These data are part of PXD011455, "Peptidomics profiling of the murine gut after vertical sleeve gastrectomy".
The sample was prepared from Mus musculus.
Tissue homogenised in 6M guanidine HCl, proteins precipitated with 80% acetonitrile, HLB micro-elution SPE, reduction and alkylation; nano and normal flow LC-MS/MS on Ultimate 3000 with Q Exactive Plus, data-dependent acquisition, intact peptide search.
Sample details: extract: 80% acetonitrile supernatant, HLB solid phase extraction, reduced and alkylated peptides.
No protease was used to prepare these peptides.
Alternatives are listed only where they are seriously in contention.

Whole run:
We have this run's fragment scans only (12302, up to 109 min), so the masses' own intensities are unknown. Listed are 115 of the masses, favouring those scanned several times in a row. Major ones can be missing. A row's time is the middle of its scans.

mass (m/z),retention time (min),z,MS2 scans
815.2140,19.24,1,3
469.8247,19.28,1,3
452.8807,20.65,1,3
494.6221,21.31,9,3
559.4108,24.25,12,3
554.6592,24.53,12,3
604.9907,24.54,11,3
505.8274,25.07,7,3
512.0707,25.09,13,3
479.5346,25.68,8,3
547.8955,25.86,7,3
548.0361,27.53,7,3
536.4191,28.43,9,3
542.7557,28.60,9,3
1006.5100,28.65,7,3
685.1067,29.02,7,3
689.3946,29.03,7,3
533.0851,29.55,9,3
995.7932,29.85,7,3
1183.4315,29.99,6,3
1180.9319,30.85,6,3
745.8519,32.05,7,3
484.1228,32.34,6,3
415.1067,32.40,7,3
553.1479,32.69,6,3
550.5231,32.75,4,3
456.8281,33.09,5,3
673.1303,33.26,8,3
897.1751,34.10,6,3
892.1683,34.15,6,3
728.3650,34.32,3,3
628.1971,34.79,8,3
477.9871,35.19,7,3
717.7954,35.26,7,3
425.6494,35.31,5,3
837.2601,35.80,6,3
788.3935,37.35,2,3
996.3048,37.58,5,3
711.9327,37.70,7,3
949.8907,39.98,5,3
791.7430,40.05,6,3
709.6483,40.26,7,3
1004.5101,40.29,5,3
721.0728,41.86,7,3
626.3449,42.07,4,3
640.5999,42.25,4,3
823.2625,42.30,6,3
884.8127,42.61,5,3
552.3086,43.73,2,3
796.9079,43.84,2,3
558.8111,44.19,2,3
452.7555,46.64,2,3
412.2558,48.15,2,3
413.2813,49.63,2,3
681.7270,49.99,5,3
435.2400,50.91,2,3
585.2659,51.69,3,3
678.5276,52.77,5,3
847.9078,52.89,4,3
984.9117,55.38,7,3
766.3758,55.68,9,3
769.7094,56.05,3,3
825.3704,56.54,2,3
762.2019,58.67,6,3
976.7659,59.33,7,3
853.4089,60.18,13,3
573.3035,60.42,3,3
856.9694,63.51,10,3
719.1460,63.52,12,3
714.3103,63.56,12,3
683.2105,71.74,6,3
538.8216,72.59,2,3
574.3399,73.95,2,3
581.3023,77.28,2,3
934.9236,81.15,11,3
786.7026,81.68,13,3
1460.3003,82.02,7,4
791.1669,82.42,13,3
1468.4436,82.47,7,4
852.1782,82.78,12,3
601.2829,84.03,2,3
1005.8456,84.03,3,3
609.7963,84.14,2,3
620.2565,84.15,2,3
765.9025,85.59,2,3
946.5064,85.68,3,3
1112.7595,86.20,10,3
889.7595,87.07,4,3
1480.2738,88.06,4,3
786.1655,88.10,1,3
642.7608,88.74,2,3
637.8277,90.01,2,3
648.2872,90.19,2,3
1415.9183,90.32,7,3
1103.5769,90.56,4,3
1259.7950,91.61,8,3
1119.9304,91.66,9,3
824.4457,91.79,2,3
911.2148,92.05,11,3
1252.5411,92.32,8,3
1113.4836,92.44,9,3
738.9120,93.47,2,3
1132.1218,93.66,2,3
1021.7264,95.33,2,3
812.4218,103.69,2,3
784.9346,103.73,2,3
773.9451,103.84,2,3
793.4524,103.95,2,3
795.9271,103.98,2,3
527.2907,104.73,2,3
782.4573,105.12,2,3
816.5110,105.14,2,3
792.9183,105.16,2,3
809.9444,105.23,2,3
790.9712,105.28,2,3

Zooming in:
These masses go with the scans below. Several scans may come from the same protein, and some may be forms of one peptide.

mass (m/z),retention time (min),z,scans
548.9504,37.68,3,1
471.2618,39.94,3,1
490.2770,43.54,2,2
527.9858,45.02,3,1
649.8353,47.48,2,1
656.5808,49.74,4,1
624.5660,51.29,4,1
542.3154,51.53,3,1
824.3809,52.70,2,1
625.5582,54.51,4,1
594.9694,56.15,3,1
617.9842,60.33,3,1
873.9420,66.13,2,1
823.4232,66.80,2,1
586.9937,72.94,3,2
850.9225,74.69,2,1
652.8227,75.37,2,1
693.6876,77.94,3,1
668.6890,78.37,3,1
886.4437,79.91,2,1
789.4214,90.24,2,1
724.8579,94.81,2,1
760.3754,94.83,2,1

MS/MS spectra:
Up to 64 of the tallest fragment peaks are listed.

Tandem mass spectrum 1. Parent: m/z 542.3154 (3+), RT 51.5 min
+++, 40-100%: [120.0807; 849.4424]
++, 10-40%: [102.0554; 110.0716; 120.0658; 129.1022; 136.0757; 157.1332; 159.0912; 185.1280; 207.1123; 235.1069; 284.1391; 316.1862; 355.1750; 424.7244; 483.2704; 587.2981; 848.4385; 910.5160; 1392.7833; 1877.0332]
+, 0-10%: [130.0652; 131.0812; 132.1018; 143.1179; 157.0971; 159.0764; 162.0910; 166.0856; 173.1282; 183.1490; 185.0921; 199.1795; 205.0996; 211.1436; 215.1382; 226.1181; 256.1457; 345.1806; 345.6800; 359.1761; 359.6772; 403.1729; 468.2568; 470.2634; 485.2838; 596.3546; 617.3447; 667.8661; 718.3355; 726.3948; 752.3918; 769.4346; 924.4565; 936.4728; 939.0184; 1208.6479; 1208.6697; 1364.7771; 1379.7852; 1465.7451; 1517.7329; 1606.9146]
Possible identities:
#1 AINKC[+57.0215]PLLKPWALT | very likely
Source protein: Fructose-bisphosphate aldolase A (Aldoa, P05064)
Peak identities: y1-H2O+ = 102.06, y1+ = 120.07, a2+ = 157.13, immonium W = 159.09, b2+ = 185.13, y2-H2O+ = 215.14, b5+ = 587.30, b8+ = 910.52, b12+ = 1392.78

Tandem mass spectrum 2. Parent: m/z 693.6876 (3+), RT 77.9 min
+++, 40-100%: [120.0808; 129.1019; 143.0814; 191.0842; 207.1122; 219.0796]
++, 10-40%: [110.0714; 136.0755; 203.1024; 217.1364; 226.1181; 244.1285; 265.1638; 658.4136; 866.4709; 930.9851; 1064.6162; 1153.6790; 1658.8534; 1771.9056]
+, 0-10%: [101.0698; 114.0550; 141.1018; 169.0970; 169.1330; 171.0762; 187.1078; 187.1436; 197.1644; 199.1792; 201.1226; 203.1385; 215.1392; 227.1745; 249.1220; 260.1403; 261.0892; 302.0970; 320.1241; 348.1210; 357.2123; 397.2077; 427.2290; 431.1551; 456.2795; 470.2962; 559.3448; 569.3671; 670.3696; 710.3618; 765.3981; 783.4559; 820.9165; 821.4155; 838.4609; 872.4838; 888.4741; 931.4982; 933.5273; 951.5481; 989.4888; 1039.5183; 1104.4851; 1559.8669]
Possible identities:
#1 SMEGDFMKPAIDVVDKLLA | very likely
Source protein: Retinoid-inducible serine carboxypeptidase (Scpep1, Q920A5)
Peak identities: immonium F = 120.08, a2+ = 191.08, y2+ = 203.14, b2+ = 219.08, int(EGD) = 302.10, a3+ = 320.12, b3+ = 348.12, int(DKL) = 357.21, int(PAID) = 397.21, int(VDKL) = 456.28, int(DKLL) = 470.30, y5+ = 559.34, y6+ = 658.41, y16++ = 866.47, y17++ = 930.99, y11+ = 1153.68, y14+ = 1559.87

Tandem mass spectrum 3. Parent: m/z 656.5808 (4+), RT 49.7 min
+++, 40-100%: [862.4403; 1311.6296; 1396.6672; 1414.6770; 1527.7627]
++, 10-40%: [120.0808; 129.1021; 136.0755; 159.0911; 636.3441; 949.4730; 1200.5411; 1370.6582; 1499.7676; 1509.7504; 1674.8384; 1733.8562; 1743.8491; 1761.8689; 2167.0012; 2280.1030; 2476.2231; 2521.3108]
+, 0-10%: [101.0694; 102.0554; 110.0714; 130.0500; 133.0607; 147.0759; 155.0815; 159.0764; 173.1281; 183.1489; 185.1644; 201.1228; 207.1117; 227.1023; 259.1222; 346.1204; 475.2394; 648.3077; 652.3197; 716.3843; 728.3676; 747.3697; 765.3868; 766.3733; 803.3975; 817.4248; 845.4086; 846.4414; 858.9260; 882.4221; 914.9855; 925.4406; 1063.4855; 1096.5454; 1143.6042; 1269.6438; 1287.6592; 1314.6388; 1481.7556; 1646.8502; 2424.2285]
Possible identities:
#1 [+42.0106]-SRGSSAGFDRHITIFSPEGRLYQ | near certain
Source protein: Proteasome subunit alpha type-6 (Psma6, Q9QUM9)
Peak identities: immonium Q = 101.07, a1+ = 102.06, immonium H = 110.07, immonium F = 120.08, b1+ = 130.05, immonium Y = 136.08, y1+ = 147.08, int(SA) = 159.08, int(PE) = 227.10, b5++ = 259.12, y8++ = 475.24, y5+ = 636.34, b12-H2O++ = 648.31, prec-NH3++++ = 652.32, y6-H2O+ = 747.37, y6+ = 765.39, y7-NH3+ = 845.41, y7+ = 862.44, y8+ = 949.47, b10+ = 1063.49, y9+ = 1096.55, b11+ = 1200.54, b13-H2O+ = 1396.67, b13+ = 1414.68, a14+ = 1499.77, b14-H2O+ = 1509.75, b14+ = 1527.76, b15+ = 1674.84, b16-H2O+ = 1743.85, b16+ = 1761.87, y22-H2O+ = 2476.22

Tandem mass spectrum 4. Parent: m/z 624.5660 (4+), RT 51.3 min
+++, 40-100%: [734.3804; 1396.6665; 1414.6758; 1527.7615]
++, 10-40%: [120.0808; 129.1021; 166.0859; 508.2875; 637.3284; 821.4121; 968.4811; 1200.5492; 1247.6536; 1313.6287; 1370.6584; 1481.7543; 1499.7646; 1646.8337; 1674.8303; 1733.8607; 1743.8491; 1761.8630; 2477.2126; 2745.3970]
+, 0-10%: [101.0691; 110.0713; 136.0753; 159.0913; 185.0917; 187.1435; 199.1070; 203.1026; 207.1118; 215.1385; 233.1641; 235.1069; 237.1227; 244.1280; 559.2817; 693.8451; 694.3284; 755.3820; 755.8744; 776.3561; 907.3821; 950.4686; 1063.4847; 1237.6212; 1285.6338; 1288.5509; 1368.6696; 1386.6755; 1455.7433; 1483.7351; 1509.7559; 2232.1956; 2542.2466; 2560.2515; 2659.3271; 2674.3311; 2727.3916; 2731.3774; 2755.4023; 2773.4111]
Compared with scan 3, this peptide measures about 128.06 Da lighter. The peaks in common include scan 3's b10+, b11+, b13+, b14+, b15+ and b16+. Moved by the same mass: that scan's y5+ to 508.29 (y4+ here), y6+ to 637.33 (y5+ here), y7+ to 734.38 (y6+ here), y8+ to 821.41 (y7+ here), y9+ to 968.48 (y8+ here).
Possible identities:
#1 [+42.0106]-SRGSSAGFDRHITIFSPEGRLY | very likely
Source protein: Proteasome subunit alpha type-6 (Psma6, Q9QUM9)
Peak identities: immonium H = 110.07, immonium F = 120.08, immonium Y = 136.08, int(SP) = 185.09, int(IT-CO) = 187.14, int(FS-CO) = 207.11, int(IT) = 215.14, int(FS) = 235.11, y4+ = 508.29, y5+ = 637.33, y6+ = 734.38, b14-H2O++ = 755.38, b14-NH3++ = 755.87, y7+ = 821.41, b9+ = 907.38, y8-H2O+ = 950.47, y8+ = 968.48, b10+ = 1063.48, b11+ = 1200.55, a12+ = 1285.63, b12+ = 1313.63, a13+ = 1386.68, b13-H2O+ = 1396.67, b13+ = 1414.68, a14+ = 1499.76, b14-H2O+ = 1509.76, b14+ = 1527.76, a15+ = 1646.83, b15+ = 1674.83, a16+ = 1733.86, b16-H2O+ = 1743.85, b16+ = 1761.86

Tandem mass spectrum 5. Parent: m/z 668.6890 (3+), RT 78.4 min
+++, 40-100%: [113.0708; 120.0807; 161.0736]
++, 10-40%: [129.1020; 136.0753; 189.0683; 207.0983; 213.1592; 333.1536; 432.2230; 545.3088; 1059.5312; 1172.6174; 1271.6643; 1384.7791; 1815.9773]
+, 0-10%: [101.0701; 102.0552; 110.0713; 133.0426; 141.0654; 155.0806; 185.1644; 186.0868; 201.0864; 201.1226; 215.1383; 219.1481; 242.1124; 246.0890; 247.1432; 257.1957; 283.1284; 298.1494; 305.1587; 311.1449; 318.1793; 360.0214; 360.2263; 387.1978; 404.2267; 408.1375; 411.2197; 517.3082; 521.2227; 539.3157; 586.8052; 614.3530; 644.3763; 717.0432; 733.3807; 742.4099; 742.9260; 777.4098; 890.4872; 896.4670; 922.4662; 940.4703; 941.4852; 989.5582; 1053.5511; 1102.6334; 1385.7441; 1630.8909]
Possible identities:
#1 GMGGAFVLVLYDEIKKYT | near certain
Source protein: ADP/ATP translocase 2 (Slc25a5, P51881)
Peak identities: y1-H2O+ = 102.06, immonium F = 120.08, immonium Y = 136.08, a2+ = 161.07, int(VL-CO) = 185.16, int(GGA) = 186.09, b2+ = 189.07, int(VL) = 213.16, int(FV-CO) = 219.15, b3+ = 246.09, int(FV) = 247.14, int(KK) = 257.20, y2+ = 283.13, int(AFV) = 318.18, int(GGAF) = 333.15, int(FVL) = 360.23, int(YDE) = 408.14, y3+ = 411.22, b6+ = 521.22, y4+ = 539.32, y9++ = 586.81, b8+ = 733.38, y12++ = 742.41, y7+ = 896.47, y8+ = 1059.53, y9+ = 1172.62, y10+ = 1271.66, y11+ = 1384.78, y13+ = 1630.89, y16+ = 1815.98

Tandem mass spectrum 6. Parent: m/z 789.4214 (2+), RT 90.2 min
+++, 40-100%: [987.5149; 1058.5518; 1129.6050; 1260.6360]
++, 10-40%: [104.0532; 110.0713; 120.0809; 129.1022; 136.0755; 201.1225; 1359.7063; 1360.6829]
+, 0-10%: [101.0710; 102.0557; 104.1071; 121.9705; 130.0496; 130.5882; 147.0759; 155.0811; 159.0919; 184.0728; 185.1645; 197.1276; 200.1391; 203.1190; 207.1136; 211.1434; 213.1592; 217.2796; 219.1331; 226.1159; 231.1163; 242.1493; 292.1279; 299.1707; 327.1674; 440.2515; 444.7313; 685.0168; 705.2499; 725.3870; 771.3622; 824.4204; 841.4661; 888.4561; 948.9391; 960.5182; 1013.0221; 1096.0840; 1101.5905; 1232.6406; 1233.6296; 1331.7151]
Possible identities:
#1 [+42.0106]-GGGLIERYVAAMVLS | near certain
Source protein: ADP-ribosylhydrolase ARH1 (Adprh, P54923)
Peak identities: immonium E = 102.06, immonium M = 104.05, immonium Y = 136.08, int(VL-CO) = 185.16, y2-H2O+ = 201.12, int(MV-CO) = 203.12, int(VL) = 213.16, y2+ = 219.13, int(MV) = 231.12, int(VAA) = 242.15, a4+ = 299.17, b4+ = 327.17, b5+ = 440.25, b8++ = 444.73, b7+ = 725.39, b8+ = 888.46, b9+ = 987.51, b10+ = 1058.55, b11+ = 1129.61, a12+ = 1232.64, b12+ = 1260.64, a13+ = 1331.72, b13+ = 1359.71

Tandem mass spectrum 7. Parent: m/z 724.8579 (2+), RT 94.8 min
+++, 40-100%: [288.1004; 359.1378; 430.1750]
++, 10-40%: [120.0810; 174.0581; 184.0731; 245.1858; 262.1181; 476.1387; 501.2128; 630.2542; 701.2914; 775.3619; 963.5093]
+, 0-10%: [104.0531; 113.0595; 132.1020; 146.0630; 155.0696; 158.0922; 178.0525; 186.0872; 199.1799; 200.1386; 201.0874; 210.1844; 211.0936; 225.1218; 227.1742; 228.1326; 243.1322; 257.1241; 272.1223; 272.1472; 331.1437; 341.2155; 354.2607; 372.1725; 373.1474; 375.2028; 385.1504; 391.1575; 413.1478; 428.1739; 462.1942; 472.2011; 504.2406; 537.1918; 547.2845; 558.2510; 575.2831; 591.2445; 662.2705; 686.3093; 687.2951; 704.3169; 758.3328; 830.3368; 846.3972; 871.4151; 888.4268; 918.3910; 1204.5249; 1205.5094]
Possible identities:
#1 [+42.0106]-MNAAAEAEFNILL | near certain
Source protein: Nicotinamide phosphoribosyltransferase (Nampt, Q99KQ4)
Peak identities: immonium M = 104.05, immonium F = 120.08, y1+ = 132.10, a1+ = 146.06, int(NA-CO) = 158.09, b1+ = 174.06, int(NA) = 186.09, int(NI-CO) = 200.14, int(AE) = 201.09, y2-H2O+ = 227.17, int(NI) = 228.13, y2+ = 245.19, int(NAA) = 257.12, int(FN) = 262.12, int(AAE) = 272.12, b2+ = 288.10, a3+ = 331.14, int(NIL) = 341.22, b3+ = 359.14, int(EFN-H2O) = 373.15, int(FNI) = 375.20, int(EFN) = 391.16, b4-NH3+ = 413.15, b4+ = 430.18, int(AEFN) = 462.19, b5+ = 501.21, int(EFNI) = 504.24, b6+ = 630.25, b7+ = 701.29, b8+ = 830.34, b11+ = 1204.52

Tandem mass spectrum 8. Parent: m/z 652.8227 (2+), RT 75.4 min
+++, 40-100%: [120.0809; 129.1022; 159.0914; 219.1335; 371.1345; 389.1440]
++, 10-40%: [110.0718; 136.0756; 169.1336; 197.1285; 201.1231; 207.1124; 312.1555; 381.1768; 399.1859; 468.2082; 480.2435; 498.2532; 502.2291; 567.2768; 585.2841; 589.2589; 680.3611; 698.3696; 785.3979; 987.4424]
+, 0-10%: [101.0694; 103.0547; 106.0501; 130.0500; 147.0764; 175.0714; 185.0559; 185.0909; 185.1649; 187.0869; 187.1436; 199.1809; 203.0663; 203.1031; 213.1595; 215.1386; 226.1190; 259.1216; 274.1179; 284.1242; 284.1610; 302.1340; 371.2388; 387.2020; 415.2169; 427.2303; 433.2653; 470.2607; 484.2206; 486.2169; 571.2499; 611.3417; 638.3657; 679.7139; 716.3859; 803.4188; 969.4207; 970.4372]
Possible identities:
#1 DSWISPVDSVLS | near certain
Source protein: Retinoid-inducible serine carboxypeptidase (Scpep1, Q920A5)
Peak identities: y1+ = 106.05, immonium W = 159.09, int(PV-CO) = 169.13, a2+ = 175.07, b2-H2O+ = 185.06, int(SP) = 185.09, int(VL-CO) = 185.16, int(PV) = 197.13, y2-H2O+ = 201.12, b2+ = 203.07, int(VL) = 213.16, y2+ = 219.13, int(SW) = 274.12, int(VDS-H2O) = 284.12, int(SPV) = 284.16, int(VDS) = 302.13, int(PVD) = 312.16, b3-H2O+ = 371.13, int(SWI) = 387.20, b3+ = 389.14, int(SPVD) = 399.19, int(DSVL) = 415.22, b4-H2O+ = 484.22, int(PVDSV) = 498.25, b4+ = 502.23, b5-H2O+ = 571.25, b5+ = 589.26, int(PVDSVL) = 611.34, y7-H2O+ = 698.37, y7+ = 716.39, b7+ = 785.40, y8+ = 803.42, b9-H2O+ = 969.42, b9+ = 987.44

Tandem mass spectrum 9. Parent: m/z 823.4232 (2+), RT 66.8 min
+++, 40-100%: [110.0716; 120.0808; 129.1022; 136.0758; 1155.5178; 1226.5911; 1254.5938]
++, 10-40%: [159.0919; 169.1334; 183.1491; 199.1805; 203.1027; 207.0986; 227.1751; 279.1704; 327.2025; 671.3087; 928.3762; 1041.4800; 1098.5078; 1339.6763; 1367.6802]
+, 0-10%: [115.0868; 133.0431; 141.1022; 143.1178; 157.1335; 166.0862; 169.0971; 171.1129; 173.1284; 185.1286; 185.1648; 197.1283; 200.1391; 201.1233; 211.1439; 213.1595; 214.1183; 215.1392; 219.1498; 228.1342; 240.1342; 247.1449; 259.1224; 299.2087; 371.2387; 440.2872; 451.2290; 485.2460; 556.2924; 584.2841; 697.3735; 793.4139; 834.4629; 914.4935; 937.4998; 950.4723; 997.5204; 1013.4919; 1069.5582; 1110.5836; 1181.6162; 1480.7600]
Possible identities:
#1 ADDRVNPC[+57.0215]IGGVILF | near certain
Source protein: Fructose-bisphosphate aldolase A (Aldoa, P05064)
Peak identities: immonium F = 120.08, immonium C(cam) = 133.04, y1+ = 166.09, int(GGV) = 214.12, int(IGG) = 228.13, y2+ = 279.17, int(IGGV) = 327.20, int(DRVN) = 485.25, int(PC[+57.0215]IGGV) = 584.28, b6+ = 671.31, b9+ = 1041.48, b10+ = 1098.51, b11+ = 1155.52, a12+ = 1226.59, b12+ = 1254.59, a13+ = 1339.68, b13+ = 1367.68, b14+ = 1480.76

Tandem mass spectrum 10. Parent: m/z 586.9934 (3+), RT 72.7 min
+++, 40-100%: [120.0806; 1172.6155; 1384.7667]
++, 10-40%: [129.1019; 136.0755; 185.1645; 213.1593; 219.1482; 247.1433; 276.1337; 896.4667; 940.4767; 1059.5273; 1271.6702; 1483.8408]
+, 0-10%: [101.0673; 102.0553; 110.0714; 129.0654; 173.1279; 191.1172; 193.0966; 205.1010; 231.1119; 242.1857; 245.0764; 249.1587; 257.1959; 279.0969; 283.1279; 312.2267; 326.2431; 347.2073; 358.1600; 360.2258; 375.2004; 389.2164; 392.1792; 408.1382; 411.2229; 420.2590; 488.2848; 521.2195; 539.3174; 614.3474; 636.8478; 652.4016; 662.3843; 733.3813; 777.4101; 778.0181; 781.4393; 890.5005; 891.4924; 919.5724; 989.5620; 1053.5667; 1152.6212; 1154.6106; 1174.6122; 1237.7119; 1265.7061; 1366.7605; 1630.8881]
Relative to scan 5, this peptide measures about 245.09 Da lighter. Recurring here: scan 5's y3+, y4+, y7+, y8+, y9+, y10+, y11+ and y13+. Shifted by that mass: that scan's b6+ to 276.13 (b3+ here), b8+ to 488.28 (b5+ here).
Possible identities:
#1 GAFVLVLYDEIKKYT | near certain
Source protein: ADP/ATP translocase 2 (Slc25a5, P51881)
Peak identities: y1-H2O+ = 102.06, immonium F = 120.08, b2+ = 129.07, immonium Y = 136.08, int(VL-CO) = 185.16, int(VL) = 213.16, int(FV-CO) = 219.15, int(IK) = 242.19, int(DE) = 245.08, int(FV) = 247.14, int(KK) = 257.20, b3+ = 276.13, int(YD) = 279.10, y2+ = 283.13, int(VLV) = 312.23, int(LVL) = 326.24, a4+ = 347.21, int(DEI) = 358.16, int(FVL) = 360.23, b4+ = 375.20, int(LYD) = 392.18, int(YDE) = 408.14, y3+ = 411.22, int(KKY) = 420.26, b5+ = 488.28, int(LYDE) = 521.22, y4+ = 539.32, y5+ = 652.40, y6+ = 781.44, y7+ = 896.47, y8+ = 1059.53, y9-H2O+ = 1154.61, y9+ = 1172.62, y10+ = 1271.67, y11-H2O+ = 1366.76, y11+ = 1384.77, y12+ = 1483.84, y13+ = 1630.89

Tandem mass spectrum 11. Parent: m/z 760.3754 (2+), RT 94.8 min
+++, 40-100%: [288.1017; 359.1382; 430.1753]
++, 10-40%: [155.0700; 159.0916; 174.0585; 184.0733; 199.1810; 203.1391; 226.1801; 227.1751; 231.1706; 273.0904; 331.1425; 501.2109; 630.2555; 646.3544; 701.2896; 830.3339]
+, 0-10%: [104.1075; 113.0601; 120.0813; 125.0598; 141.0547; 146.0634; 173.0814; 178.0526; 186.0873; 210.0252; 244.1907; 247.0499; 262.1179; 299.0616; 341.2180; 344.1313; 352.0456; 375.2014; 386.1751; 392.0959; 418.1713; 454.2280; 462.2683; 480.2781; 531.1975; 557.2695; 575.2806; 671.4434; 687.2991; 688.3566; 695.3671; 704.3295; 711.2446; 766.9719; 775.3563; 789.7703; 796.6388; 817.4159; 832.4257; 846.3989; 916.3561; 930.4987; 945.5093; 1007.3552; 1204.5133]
Compared with scan 7, this peptide measures about 71.04 Da heavier. The peaks in common include scan 7's b1+, b2+, b3+, b4+, b5+, b6+, b7+ and b8+. Shifted by that mass: that scan's y1+ to 203.14 (y2+ here).
Possible identities:
#1 [+42.0106]-MNAAAEAEFNILLA | near certain
Source protein: Nicotinamide phosphoribosyltransferase (Nampt, Q99KQ4)
Peak identities: immonium F = 120.08, a1+ = 146.06, b1+ = 174.06, int(NA) = 186.09, int(IL-CO) = 199.18, y2+ = 203.14, int(IL) = 227.18, int(FN) = 262.12, b2+ = 288.10, a3+ = 331.14, int(NIL) = 341.22, b3+ = 359.14, int(FNI) = 375.20, b4+ = 430.18, b5+ = 501.21, b6+ = 630.26, b7+ = 701.29, b8+ = 830.33

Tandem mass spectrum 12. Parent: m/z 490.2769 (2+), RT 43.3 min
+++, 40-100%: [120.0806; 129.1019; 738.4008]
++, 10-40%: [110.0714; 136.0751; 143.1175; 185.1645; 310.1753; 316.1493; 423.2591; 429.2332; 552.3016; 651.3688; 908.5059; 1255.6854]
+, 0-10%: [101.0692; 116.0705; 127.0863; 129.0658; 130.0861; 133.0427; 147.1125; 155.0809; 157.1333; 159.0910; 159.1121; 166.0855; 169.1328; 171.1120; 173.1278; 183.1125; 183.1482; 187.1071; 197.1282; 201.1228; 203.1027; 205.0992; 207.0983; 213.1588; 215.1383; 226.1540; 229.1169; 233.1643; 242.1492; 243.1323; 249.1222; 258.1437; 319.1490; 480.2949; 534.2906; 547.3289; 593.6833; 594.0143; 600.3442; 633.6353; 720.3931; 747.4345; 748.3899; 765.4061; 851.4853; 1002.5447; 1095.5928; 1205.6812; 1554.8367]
Possible identities:
#1 AGISVELYK | near certain
Source protein: Retinoid-inducible serine carboxypeptidase (Scpep1, Q920A5)
Peak identities: a2+ = 101.07, b2+ = 129.07, y1-H2O+ = 129.10, y1-NH3+ = 130.09, immonium Y = 136.08, int(GI-CO) = 143.12, y1+ = 147.11, int(SV-CO) = 159.11, int(GI) = 171.11, int(IS-CO) = 173.13, int(IS-H2O) = 183.11, int(SV) = 187.11, int(IS) = 201.12, int(EL-CO) = 215.14, int(VE) = 229.12, b3+ = 242.15, int(EL) = 243.13, int(GIS) = 258.14, y2+ = 310.18, int(SVE) = 316.15, y3+ = 423.26, int(ISVE) = 429.23, y4-H2O+ = 534.29, y4+ = 552.30, y5+ = 651.37, y6-H2O+ = 720.39, y6+ = 738.40, y7+ = 851.49, y8+ = 908.51

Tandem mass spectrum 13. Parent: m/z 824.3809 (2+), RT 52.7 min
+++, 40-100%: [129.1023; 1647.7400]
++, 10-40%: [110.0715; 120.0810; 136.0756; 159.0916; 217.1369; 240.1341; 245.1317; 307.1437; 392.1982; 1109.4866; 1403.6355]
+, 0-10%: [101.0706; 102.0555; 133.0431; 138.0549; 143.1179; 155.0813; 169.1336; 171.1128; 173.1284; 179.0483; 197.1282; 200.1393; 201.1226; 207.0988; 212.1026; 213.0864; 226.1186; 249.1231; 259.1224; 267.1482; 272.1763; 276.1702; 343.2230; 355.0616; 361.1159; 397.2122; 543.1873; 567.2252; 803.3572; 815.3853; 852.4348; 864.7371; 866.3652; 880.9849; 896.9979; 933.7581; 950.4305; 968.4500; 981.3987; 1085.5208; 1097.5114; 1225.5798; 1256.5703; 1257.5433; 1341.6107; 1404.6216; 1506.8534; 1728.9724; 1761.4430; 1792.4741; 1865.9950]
Possible identities:
#1 MIFFKDGLEMEKC[+57.0215] | near certain
Source protein: Translationally-controlled tumor protein (Tpt1, P63028)
Peak identities: immonium E = 102.06, immonium F = 120.08, immonium C(cam) = 133.04, y1+ = 179.05, a2+ = 217.14, b2+ = 245.13, y2+ = 307.14, b3+ = 392.20, y4+ = 567.23, prec-H2O++ = 815.39, y7+ = 866.37, y8+ = 981.40, y9+ = 1109.49, y10+ = 1256.57, b11+ = 1341.61, y11+ = 1403.64

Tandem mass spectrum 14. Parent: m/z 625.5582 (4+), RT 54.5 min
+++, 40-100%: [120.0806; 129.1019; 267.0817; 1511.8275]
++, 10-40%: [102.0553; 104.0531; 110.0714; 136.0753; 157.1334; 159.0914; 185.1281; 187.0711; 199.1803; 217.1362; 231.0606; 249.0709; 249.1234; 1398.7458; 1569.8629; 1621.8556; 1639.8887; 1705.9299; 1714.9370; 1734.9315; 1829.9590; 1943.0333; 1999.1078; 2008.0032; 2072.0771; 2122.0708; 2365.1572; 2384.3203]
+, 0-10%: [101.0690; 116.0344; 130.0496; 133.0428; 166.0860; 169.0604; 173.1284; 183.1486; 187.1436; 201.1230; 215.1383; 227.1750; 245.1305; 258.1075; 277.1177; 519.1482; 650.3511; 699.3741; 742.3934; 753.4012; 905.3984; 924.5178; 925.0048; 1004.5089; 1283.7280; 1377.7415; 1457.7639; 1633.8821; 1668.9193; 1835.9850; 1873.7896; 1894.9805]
Possible identities:
#1 MIKGDTSGDYKKALLLLC[+57.0215]GGEDD | very likely
Source protein: Annexin A5 (Anxa5, P48036)
Peak identities: immonium E = 102.06, immonium M = 104.05, y1-H2O+ = 116.03, immonium C(cam) = 133.04, immonium Y = 136.08, a2+ = 217.14, y2-H2O+ = 231.06, b2+ = 245.13, y2+ = 249.07, b9+ = 905.40, b17++ = 924.52, b15+ = 1621.86, b16+ = 1734.93, b20+ = 2122.07

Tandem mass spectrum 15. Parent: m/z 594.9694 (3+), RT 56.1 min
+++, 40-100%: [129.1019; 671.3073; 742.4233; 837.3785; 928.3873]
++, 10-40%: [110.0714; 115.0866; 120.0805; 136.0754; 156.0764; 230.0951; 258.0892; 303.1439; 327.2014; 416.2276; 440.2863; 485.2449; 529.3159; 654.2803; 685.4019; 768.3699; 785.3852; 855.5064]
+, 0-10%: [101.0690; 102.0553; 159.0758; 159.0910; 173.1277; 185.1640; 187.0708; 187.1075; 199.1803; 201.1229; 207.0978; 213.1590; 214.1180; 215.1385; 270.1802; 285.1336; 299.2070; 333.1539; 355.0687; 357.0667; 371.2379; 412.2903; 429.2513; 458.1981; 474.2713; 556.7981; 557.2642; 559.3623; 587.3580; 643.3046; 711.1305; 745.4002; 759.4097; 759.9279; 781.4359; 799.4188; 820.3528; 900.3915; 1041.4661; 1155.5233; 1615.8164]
Relative to scan 9, this peptide measures about 137.05 Da heavier. Recurring here: that scan's b6+, b9+ and b11+. Moved by the same mass: scan 9's y1+ to 303.14 (y2+ here), y2+ to 416.23 (y3+ here).
Possible identities:
#1 ADDRVNPC[+57.0215]IGGVILFH | near certain
Source protein: Fructose-bisphosphate aldolase A (Aldoa, P05064)
Peak identities: immonium H = 110.07, immonium F = 120.08, y1+ = 156.08, a2+ = 159.08, int(VI-CO) = 185.16, b2+ = 187.07, int(VI) = 213.16, int(VN) = 214.12, int(PC[+57.0215]-CO) = 230.10, int(PC[+57.0215]) = 258.09, int(GVI) = 270.18, y2-H2O+ = 285.13, y2+ = 303.14, int(IGGV) = 327.20, y3+ = 416.23, b4+ = 458.20, int(DRVN) = 485.24, y4+ = 529.32, y10++ = 556.80, b5+ = 557.26, b6-NH3+ = 654.28, b6+ = 671.31, y6+ = 685.40, y7+ = 742.42, y8+ = 855.51, a8+ = 900.39, b8+ = 928.39, b9+ = 1041.47, b11+ = 1155.52

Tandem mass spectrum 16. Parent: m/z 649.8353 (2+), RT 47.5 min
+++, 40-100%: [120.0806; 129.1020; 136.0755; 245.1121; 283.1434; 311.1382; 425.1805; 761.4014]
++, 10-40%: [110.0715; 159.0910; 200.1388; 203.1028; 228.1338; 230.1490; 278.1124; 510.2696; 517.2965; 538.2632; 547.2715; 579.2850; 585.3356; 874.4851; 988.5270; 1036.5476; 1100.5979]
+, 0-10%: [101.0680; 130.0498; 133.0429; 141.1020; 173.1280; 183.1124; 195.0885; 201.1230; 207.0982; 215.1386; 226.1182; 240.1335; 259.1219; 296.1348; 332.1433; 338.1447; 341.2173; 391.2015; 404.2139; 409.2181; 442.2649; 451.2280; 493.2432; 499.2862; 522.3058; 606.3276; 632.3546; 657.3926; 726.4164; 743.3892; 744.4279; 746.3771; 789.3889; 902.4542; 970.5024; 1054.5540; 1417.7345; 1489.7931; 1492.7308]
Possible identities:
#1 FYNILTKSSPE | very likely
Source protein: Retinoid-inducible serine carboxypeptidase (Scpep1, Q920A5)
Peak identities: immonium F = 120.08, y1-H2O+ = 130.05, immonium Y = 136.08, int(NI-CO) = 200.14, int(LT) = 215.14, int(NI) = 228.13, int(TK) = 230.15, y2+ = 245.11, int(YN) = 278.11, a2+ = 283.14, b2+ = 311.14, y3+ = 332.14, int(NIL) = 341.22, int(TKSS) = 404.21, b3+ = 425.18, int(NILT) = 442.26, a4+ = 510.27, b4+ = 538.26, y5+ = 547.27, y7-H2O+ = 743.39, y7+ = 761.40, y8+ = 874.49, y9+ = 988.53, b9-H2O+ = 1036.55, b9+ = 1054.55

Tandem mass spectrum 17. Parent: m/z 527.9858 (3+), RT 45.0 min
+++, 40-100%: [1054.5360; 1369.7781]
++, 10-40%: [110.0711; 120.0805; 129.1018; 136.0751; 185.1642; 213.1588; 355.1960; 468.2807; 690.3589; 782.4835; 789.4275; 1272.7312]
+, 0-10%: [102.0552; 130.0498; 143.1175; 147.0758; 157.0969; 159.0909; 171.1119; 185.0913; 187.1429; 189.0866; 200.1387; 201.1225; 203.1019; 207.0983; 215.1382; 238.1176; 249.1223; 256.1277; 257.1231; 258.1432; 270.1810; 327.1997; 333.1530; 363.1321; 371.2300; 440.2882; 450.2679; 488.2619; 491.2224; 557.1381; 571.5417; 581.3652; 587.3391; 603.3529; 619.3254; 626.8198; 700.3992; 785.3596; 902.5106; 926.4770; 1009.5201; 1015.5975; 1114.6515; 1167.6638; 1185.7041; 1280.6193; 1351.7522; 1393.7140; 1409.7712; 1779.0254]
Possible identities:
#1 LVPSAVLIVAKKC[+57.0215]PS | near certain
Source protein: UBX domain-containing protein 1 (Ubxn1, Q922Y1)
Peak identities: int(AV-CO) = 143.12, int(AV) = 171.11, y2-H2O+ = 185.09, a2+ = 185.16, int(AK) = 200.14, y2+ = 203.10, b2+ = 213.16, int(PSA-H2O) = 238.12, int(PSA) = 256.13, int(SAV) = 258.14, int(VPSA) = 355.20, y3+ = 363.13, int(SAVL) = 371.23, a5+ = 440.29, b5-H2O+ = 450.27, b5+ = 468.28, int(AKKC[+57.0215]) = 488.26, y4+ = 491.22, int(PSAVLI) = 581.37, y5+ = 619.33, y6+ = 690.36, y7+ = 789.43, y8+ = 902.51, y9+ = 1015.60, y10+ = 1114.65, y11+ = 1185.70, y12+ = 1272.73, y13+ = 1369.78

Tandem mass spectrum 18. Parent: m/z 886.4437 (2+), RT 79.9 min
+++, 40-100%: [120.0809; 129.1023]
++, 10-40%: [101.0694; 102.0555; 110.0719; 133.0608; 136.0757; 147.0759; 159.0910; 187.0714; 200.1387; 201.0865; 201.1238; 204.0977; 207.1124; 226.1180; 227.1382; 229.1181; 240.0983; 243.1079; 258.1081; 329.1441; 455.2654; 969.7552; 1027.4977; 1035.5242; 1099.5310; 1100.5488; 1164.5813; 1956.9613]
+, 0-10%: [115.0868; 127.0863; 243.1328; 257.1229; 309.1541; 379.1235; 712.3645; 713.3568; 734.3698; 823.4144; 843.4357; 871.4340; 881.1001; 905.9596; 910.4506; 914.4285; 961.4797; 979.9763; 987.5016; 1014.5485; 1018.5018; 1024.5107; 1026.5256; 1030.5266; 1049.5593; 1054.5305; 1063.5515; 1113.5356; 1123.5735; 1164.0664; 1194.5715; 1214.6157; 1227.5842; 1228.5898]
Possible identities:
#1 NQGLAEVSDIAEQVLDA | toss-up
Source protein: Retinoid-inducible serine carboxypeptidase (Scpep1, Q920A5), if the peptide is right
Peak identities: immonium Q = 101.07, immonium E = 102.06, y2-H2O+ = 187.07, b2+ = 243.11, b7+ = 712.36, b9+ = 914.43, b10+ = 1027.50, b12+ = 1227.58, b12+ iso1 = 1228.59

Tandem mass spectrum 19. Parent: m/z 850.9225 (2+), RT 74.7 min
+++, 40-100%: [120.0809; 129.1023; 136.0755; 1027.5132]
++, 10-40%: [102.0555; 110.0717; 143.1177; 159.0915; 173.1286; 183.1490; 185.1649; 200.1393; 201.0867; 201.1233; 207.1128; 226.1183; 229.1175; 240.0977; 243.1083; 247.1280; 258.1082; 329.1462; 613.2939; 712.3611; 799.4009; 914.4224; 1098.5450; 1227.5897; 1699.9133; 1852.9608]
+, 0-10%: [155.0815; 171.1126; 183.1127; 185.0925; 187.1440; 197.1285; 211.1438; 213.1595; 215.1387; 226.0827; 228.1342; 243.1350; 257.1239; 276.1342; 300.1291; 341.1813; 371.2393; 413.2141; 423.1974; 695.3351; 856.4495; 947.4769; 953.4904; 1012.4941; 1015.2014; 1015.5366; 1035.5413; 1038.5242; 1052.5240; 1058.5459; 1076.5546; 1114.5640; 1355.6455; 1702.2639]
Possible identities:
#1 NQGLAEVSDIAEQVLD | near certain
Source protein: Retinoid-inducible serine carboxypeptidase (Scpep1, Q920A5)
Peak identities: immonium E = 102.06, b2-NH3+ = 226.08, y2-H2O+ = 229.12, b2+ = 243.11, y2+ = 247.13, b3+ = 300.13, int(AEQ) = 329.15, b4+ = 413.21, b6+ = 613.29, b7-NH3+ = 695.34, b7+ = 712.36, b8+ = 799.40, b9+ = 914.42, b10+ = 1027.51, b11+ = 1098.55, b12+ = 1227.59, b13+ = 1355.65

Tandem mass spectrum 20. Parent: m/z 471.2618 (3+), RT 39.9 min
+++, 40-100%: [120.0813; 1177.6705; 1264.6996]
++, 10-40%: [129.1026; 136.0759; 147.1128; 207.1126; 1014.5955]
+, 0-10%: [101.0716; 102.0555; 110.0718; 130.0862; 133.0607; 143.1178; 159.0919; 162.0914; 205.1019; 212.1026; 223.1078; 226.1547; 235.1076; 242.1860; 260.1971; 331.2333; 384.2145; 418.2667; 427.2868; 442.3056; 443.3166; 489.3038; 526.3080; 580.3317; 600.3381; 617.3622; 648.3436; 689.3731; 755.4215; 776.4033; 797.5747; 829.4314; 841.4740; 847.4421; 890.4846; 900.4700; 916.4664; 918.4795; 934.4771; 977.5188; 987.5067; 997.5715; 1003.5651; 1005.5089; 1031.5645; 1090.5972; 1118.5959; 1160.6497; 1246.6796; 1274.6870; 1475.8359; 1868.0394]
Possible identities:
#1 FSYGRALQASALK | near certain
Source protein: Fructose-bisphosphate aldolase A (Aldoa, P05064)
Peak identities: immonium Q = 101.07, immonium F = 120.08, y1-H2O+ = 129.10, y1-NH3+ = 130.09, immonium Y = 136.08, y1+ = 147.11, a2+ = 207.11, b2+ = 235.11, y2-H2O+ = 242.19, y2+ = 260.20, y3+ = 331.23, y4+ = 418.27, y5+ = 489.30, y11-H2O++ = 580.33, y6-NH3+ = 600.34, y6+ = 617.36, y10-NH3+ = 997.57, y11-NH3+ = 1160.65, y11+ = 1177.67, y12-H2O+ = 1246.68, y12+ = 1264.70

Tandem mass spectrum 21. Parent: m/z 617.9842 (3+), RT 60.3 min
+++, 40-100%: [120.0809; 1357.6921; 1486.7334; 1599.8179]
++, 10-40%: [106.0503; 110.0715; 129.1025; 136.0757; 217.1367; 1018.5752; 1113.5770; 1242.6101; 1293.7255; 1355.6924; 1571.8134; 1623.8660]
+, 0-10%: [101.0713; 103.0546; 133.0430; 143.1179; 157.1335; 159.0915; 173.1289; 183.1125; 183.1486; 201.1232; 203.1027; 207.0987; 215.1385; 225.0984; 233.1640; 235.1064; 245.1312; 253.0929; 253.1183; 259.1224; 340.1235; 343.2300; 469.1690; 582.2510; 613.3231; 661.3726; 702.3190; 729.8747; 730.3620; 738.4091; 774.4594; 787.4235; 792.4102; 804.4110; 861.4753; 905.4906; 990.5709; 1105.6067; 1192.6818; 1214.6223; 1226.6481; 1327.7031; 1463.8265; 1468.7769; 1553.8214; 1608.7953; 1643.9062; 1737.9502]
Possible identities:
#1 MIIYRDLISHDELFS | near certain
Source protein: Translationally-controlled tumor protein (Tpt1, P63028)
Peak identities: y1+ = 106.05, immonium H = 110.07, immonium F = 120.08, immonium Y = 136.08, int(IS-CO) = 173.13, int(IS-H2O) = 183.11, int(IS) = 201.12, a2+ = 217.14, int(SH) = 225.10, y2-H2O+ = 235.11, b2+ = 245.13, int(HD) = 253.09, y2+ = 253.12, int(SHD) = 340.12, int(SHDE) = 469.17, b10-NH3++ = 613.32, b6+ = 792.41, y13++ = 804.41, b7+ = 905.49, b8+ = 1018.58, b9+ = 1105.61, b11+ = 1357.69, b12+ = 1486.73, b13+ = 1599.82

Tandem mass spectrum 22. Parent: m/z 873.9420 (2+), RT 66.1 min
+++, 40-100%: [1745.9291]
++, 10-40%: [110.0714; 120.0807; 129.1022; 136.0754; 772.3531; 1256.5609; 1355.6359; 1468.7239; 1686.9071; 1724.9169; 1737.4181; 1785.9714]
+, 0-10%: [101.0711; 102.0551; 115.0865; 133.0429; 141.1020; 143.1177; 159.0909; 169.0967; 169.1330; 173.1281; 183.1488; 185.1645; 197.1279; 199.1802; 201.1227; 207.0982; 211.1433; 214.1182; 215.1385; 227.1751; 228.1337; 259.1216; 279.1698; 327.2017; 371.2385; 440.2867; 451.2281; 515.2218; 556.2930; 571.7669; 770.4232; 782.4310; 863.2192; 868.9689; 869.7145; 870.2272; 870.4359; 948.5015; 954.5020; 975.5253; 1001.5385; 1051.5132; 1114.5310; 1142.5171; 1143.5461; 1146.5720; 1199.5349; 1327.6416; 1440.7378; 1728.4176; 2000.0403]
Compared with scan 9, the neutral mass is about 101.04 Da heavier. Recurring here: that scan's y2+. Moved by the same mass: scan 9's b6+ to 772.35 (b7+ here), b9+ to 1142.52 (b10+ here), b10+ to 1199.53 (b11+ here), b11+ to 1256.56 (b12+ here), b12+ to 1355.64 (b13+ here).
Possible identities:
#1 TADDRVNPC[+57.0215]IGGVILF | very likely
Source protein: Fructose-bisphosphate aldolase A (Aldoa, P05064)
Peak identities: immonium F = 120.08, immonium C(cam) = 133.04, int(GGV) = 214.12, int(IGG) = 228.13, y2+ = 279.17, int(IGGV) = 327.20, b9++ = 515.22, b10++ = 571.77, b7+ = 772.35, y9+ = 975.53, a10+ = 1114.53, b10+ = 1142.52, b11+ = 1199.53, b12+ = 1256.56, a13+ = 1327.64, b13+ = 1355.64, b14+ = 1468.72

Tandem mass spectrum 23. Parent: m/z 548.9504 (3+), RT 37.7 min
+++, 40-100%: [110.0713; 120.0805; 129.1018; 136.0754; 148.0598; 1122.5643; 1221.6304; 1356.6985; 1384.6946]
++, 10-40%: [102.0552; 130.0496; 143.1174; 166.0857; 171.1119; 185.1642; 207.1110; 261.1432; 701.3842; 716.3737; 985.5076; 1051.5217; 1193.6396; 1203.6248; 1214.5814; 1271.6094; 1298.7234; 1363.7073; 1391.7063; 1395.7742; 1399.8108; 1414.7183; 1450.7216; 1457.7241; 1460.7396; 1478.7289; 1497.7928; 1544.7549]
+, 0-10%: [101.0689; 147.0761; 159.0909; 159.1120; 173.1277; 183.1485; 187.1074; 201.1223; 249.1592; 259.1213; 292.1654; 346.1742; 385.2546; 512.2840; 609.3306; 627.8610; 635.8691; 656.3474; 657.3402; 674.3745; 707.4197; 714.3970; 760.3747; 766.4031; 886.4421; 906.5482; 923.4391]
Possible identities:
#1 AVYKALSDHHVYLE | near certain
Source protein: Fructose-bisphosphate aldolase A (Aldoa, P05064) (or a close relative)
Peak identities: immonium E = 102.06, immonium H = 110.07, y1-H2O+ = 130.05, immonium Y = 136.08, a2+ = 143.12, y1+ = 148.06, b2+ = 171.11, int(LS-CO) = 173.13, int(LS) = 201.12, y2+ = 261.14, int(YK) = 292.17, b9+ = 985.51, b10+ = 1122.56, a11+ = 1193.64, b11-H2O+ = 1203.62, b11+ = 1221.63, a12+ = 1356.70, b12+ = 1384.69

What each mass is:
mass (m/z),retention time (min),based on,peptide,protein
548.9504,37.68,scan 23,AVYKALSDHHVYLE,Aldoa (or a close relative)
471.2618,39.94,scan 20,FSYGRALQASALK,Aldoa
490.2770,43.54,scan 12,AGISVELYK,Scpep1
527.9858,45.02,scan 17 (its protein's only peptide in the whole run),LVPSAVLIVAKKC[+57.0215]PS,Ubxn1 (rests on one peptide)
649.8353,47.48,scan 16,FYNILTKSSPE,Scpep1
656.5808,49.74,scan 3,[+42.0106]-SRGSSAGFDRHITIFSPEGRLYQ,Psma6
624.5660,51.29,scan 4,[+42.0106]-SRGSSAGFDRHITIFSPEGRLY,Psma6
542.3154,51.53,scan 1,AINKC[+57.0215]PLLKPWALT,Aldoa
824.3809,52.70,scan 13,MIFFKDGLEMEKC[+57.0215],Tpt1
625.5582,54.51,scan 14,MIKGDTSGDYKKALLLLC[+57.0215]GGEDD,Anxa5
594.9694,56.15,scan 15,ADDRVNPC[+57.0215]IGGVILFH,Aldoa
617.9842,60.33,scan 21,MIIYRDLISHDELFS,Tpt1
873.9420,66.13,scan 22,TADDRVNPC[+57.0215]IGGVILF,Aldoa
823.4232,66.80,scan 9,ADDRVNPC[+57.0215]IGGVILF,Aldoa
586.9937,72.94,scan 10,GAFVLVLYDEIKKYT,Slc25a5
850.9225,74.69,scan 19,NQGLAEVSDIAEQVLD,Scpep1
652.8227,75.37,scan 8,DSWISPVDSVLS,Scpep1
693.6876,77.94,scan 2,SMEGDFMKPAIDVVDKLLA,Scpep1
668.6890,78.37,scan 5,GMGGAFVLVLYDEIKKYT,Slc25a5
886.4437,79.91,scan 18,NQGLAEVSDIAEQVLDA (uncertain),"Scpep1, if the peptide is right"
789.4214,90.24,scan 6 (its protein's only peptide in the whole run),[+42.0106]-GGGLIERYVAAMVLS,Adprh (rests on one peptide)
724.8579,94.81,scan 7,[+42.0106]-MNAAAEAEFNILL,Nampt
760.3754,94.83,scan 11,[+42.0106]-MNAAAEAEFNILLA,Nampt

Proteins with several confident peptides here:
- Scans 1, 9, 15, 20, 22 and 23: 6 peptides of Fructose-bisphosphate aldolase A (Aldoa, P05064). These scans cover residues 65-81, 212-225 and 286-312 of its 364 residues. 1 of the peptides could also come from a close relative.
- Scans 2, 8, 12, 16 and 19: 5 peptides of Retinoid-inducible serine carboxypeptidase (Scpep1, Q920A5). These scans cover residues 174-182, 200-211, 224-239, 269-279 and 340-358 of its 452 residues. Scan 18 may belong here too.
- Scans 3 and 4: 2 peptides of Proteasome subunit alpha type-6 (Psma6, Q9QUM9). These scans cover residues 2-24 of its 246 residues.
- Scans 5 and 10: 2 peptides of ADP/ATP translocase 2 (Slc25a5, P51881). These scans cover residues 281-298 of its 298 residues.
- Scans 7 and 11: 2 peptides of Nicotinamide phosphoribosyltransferase (Nampt, Q99KQ4). These scans cover residues 1-14 of its 491 residues.
- Scans 13 and 21: 2 peptides of Translationally-controlled tumor protein (Tpt1, P63028). These scans cover residues 1-15 and 160-172 of its 172 residues.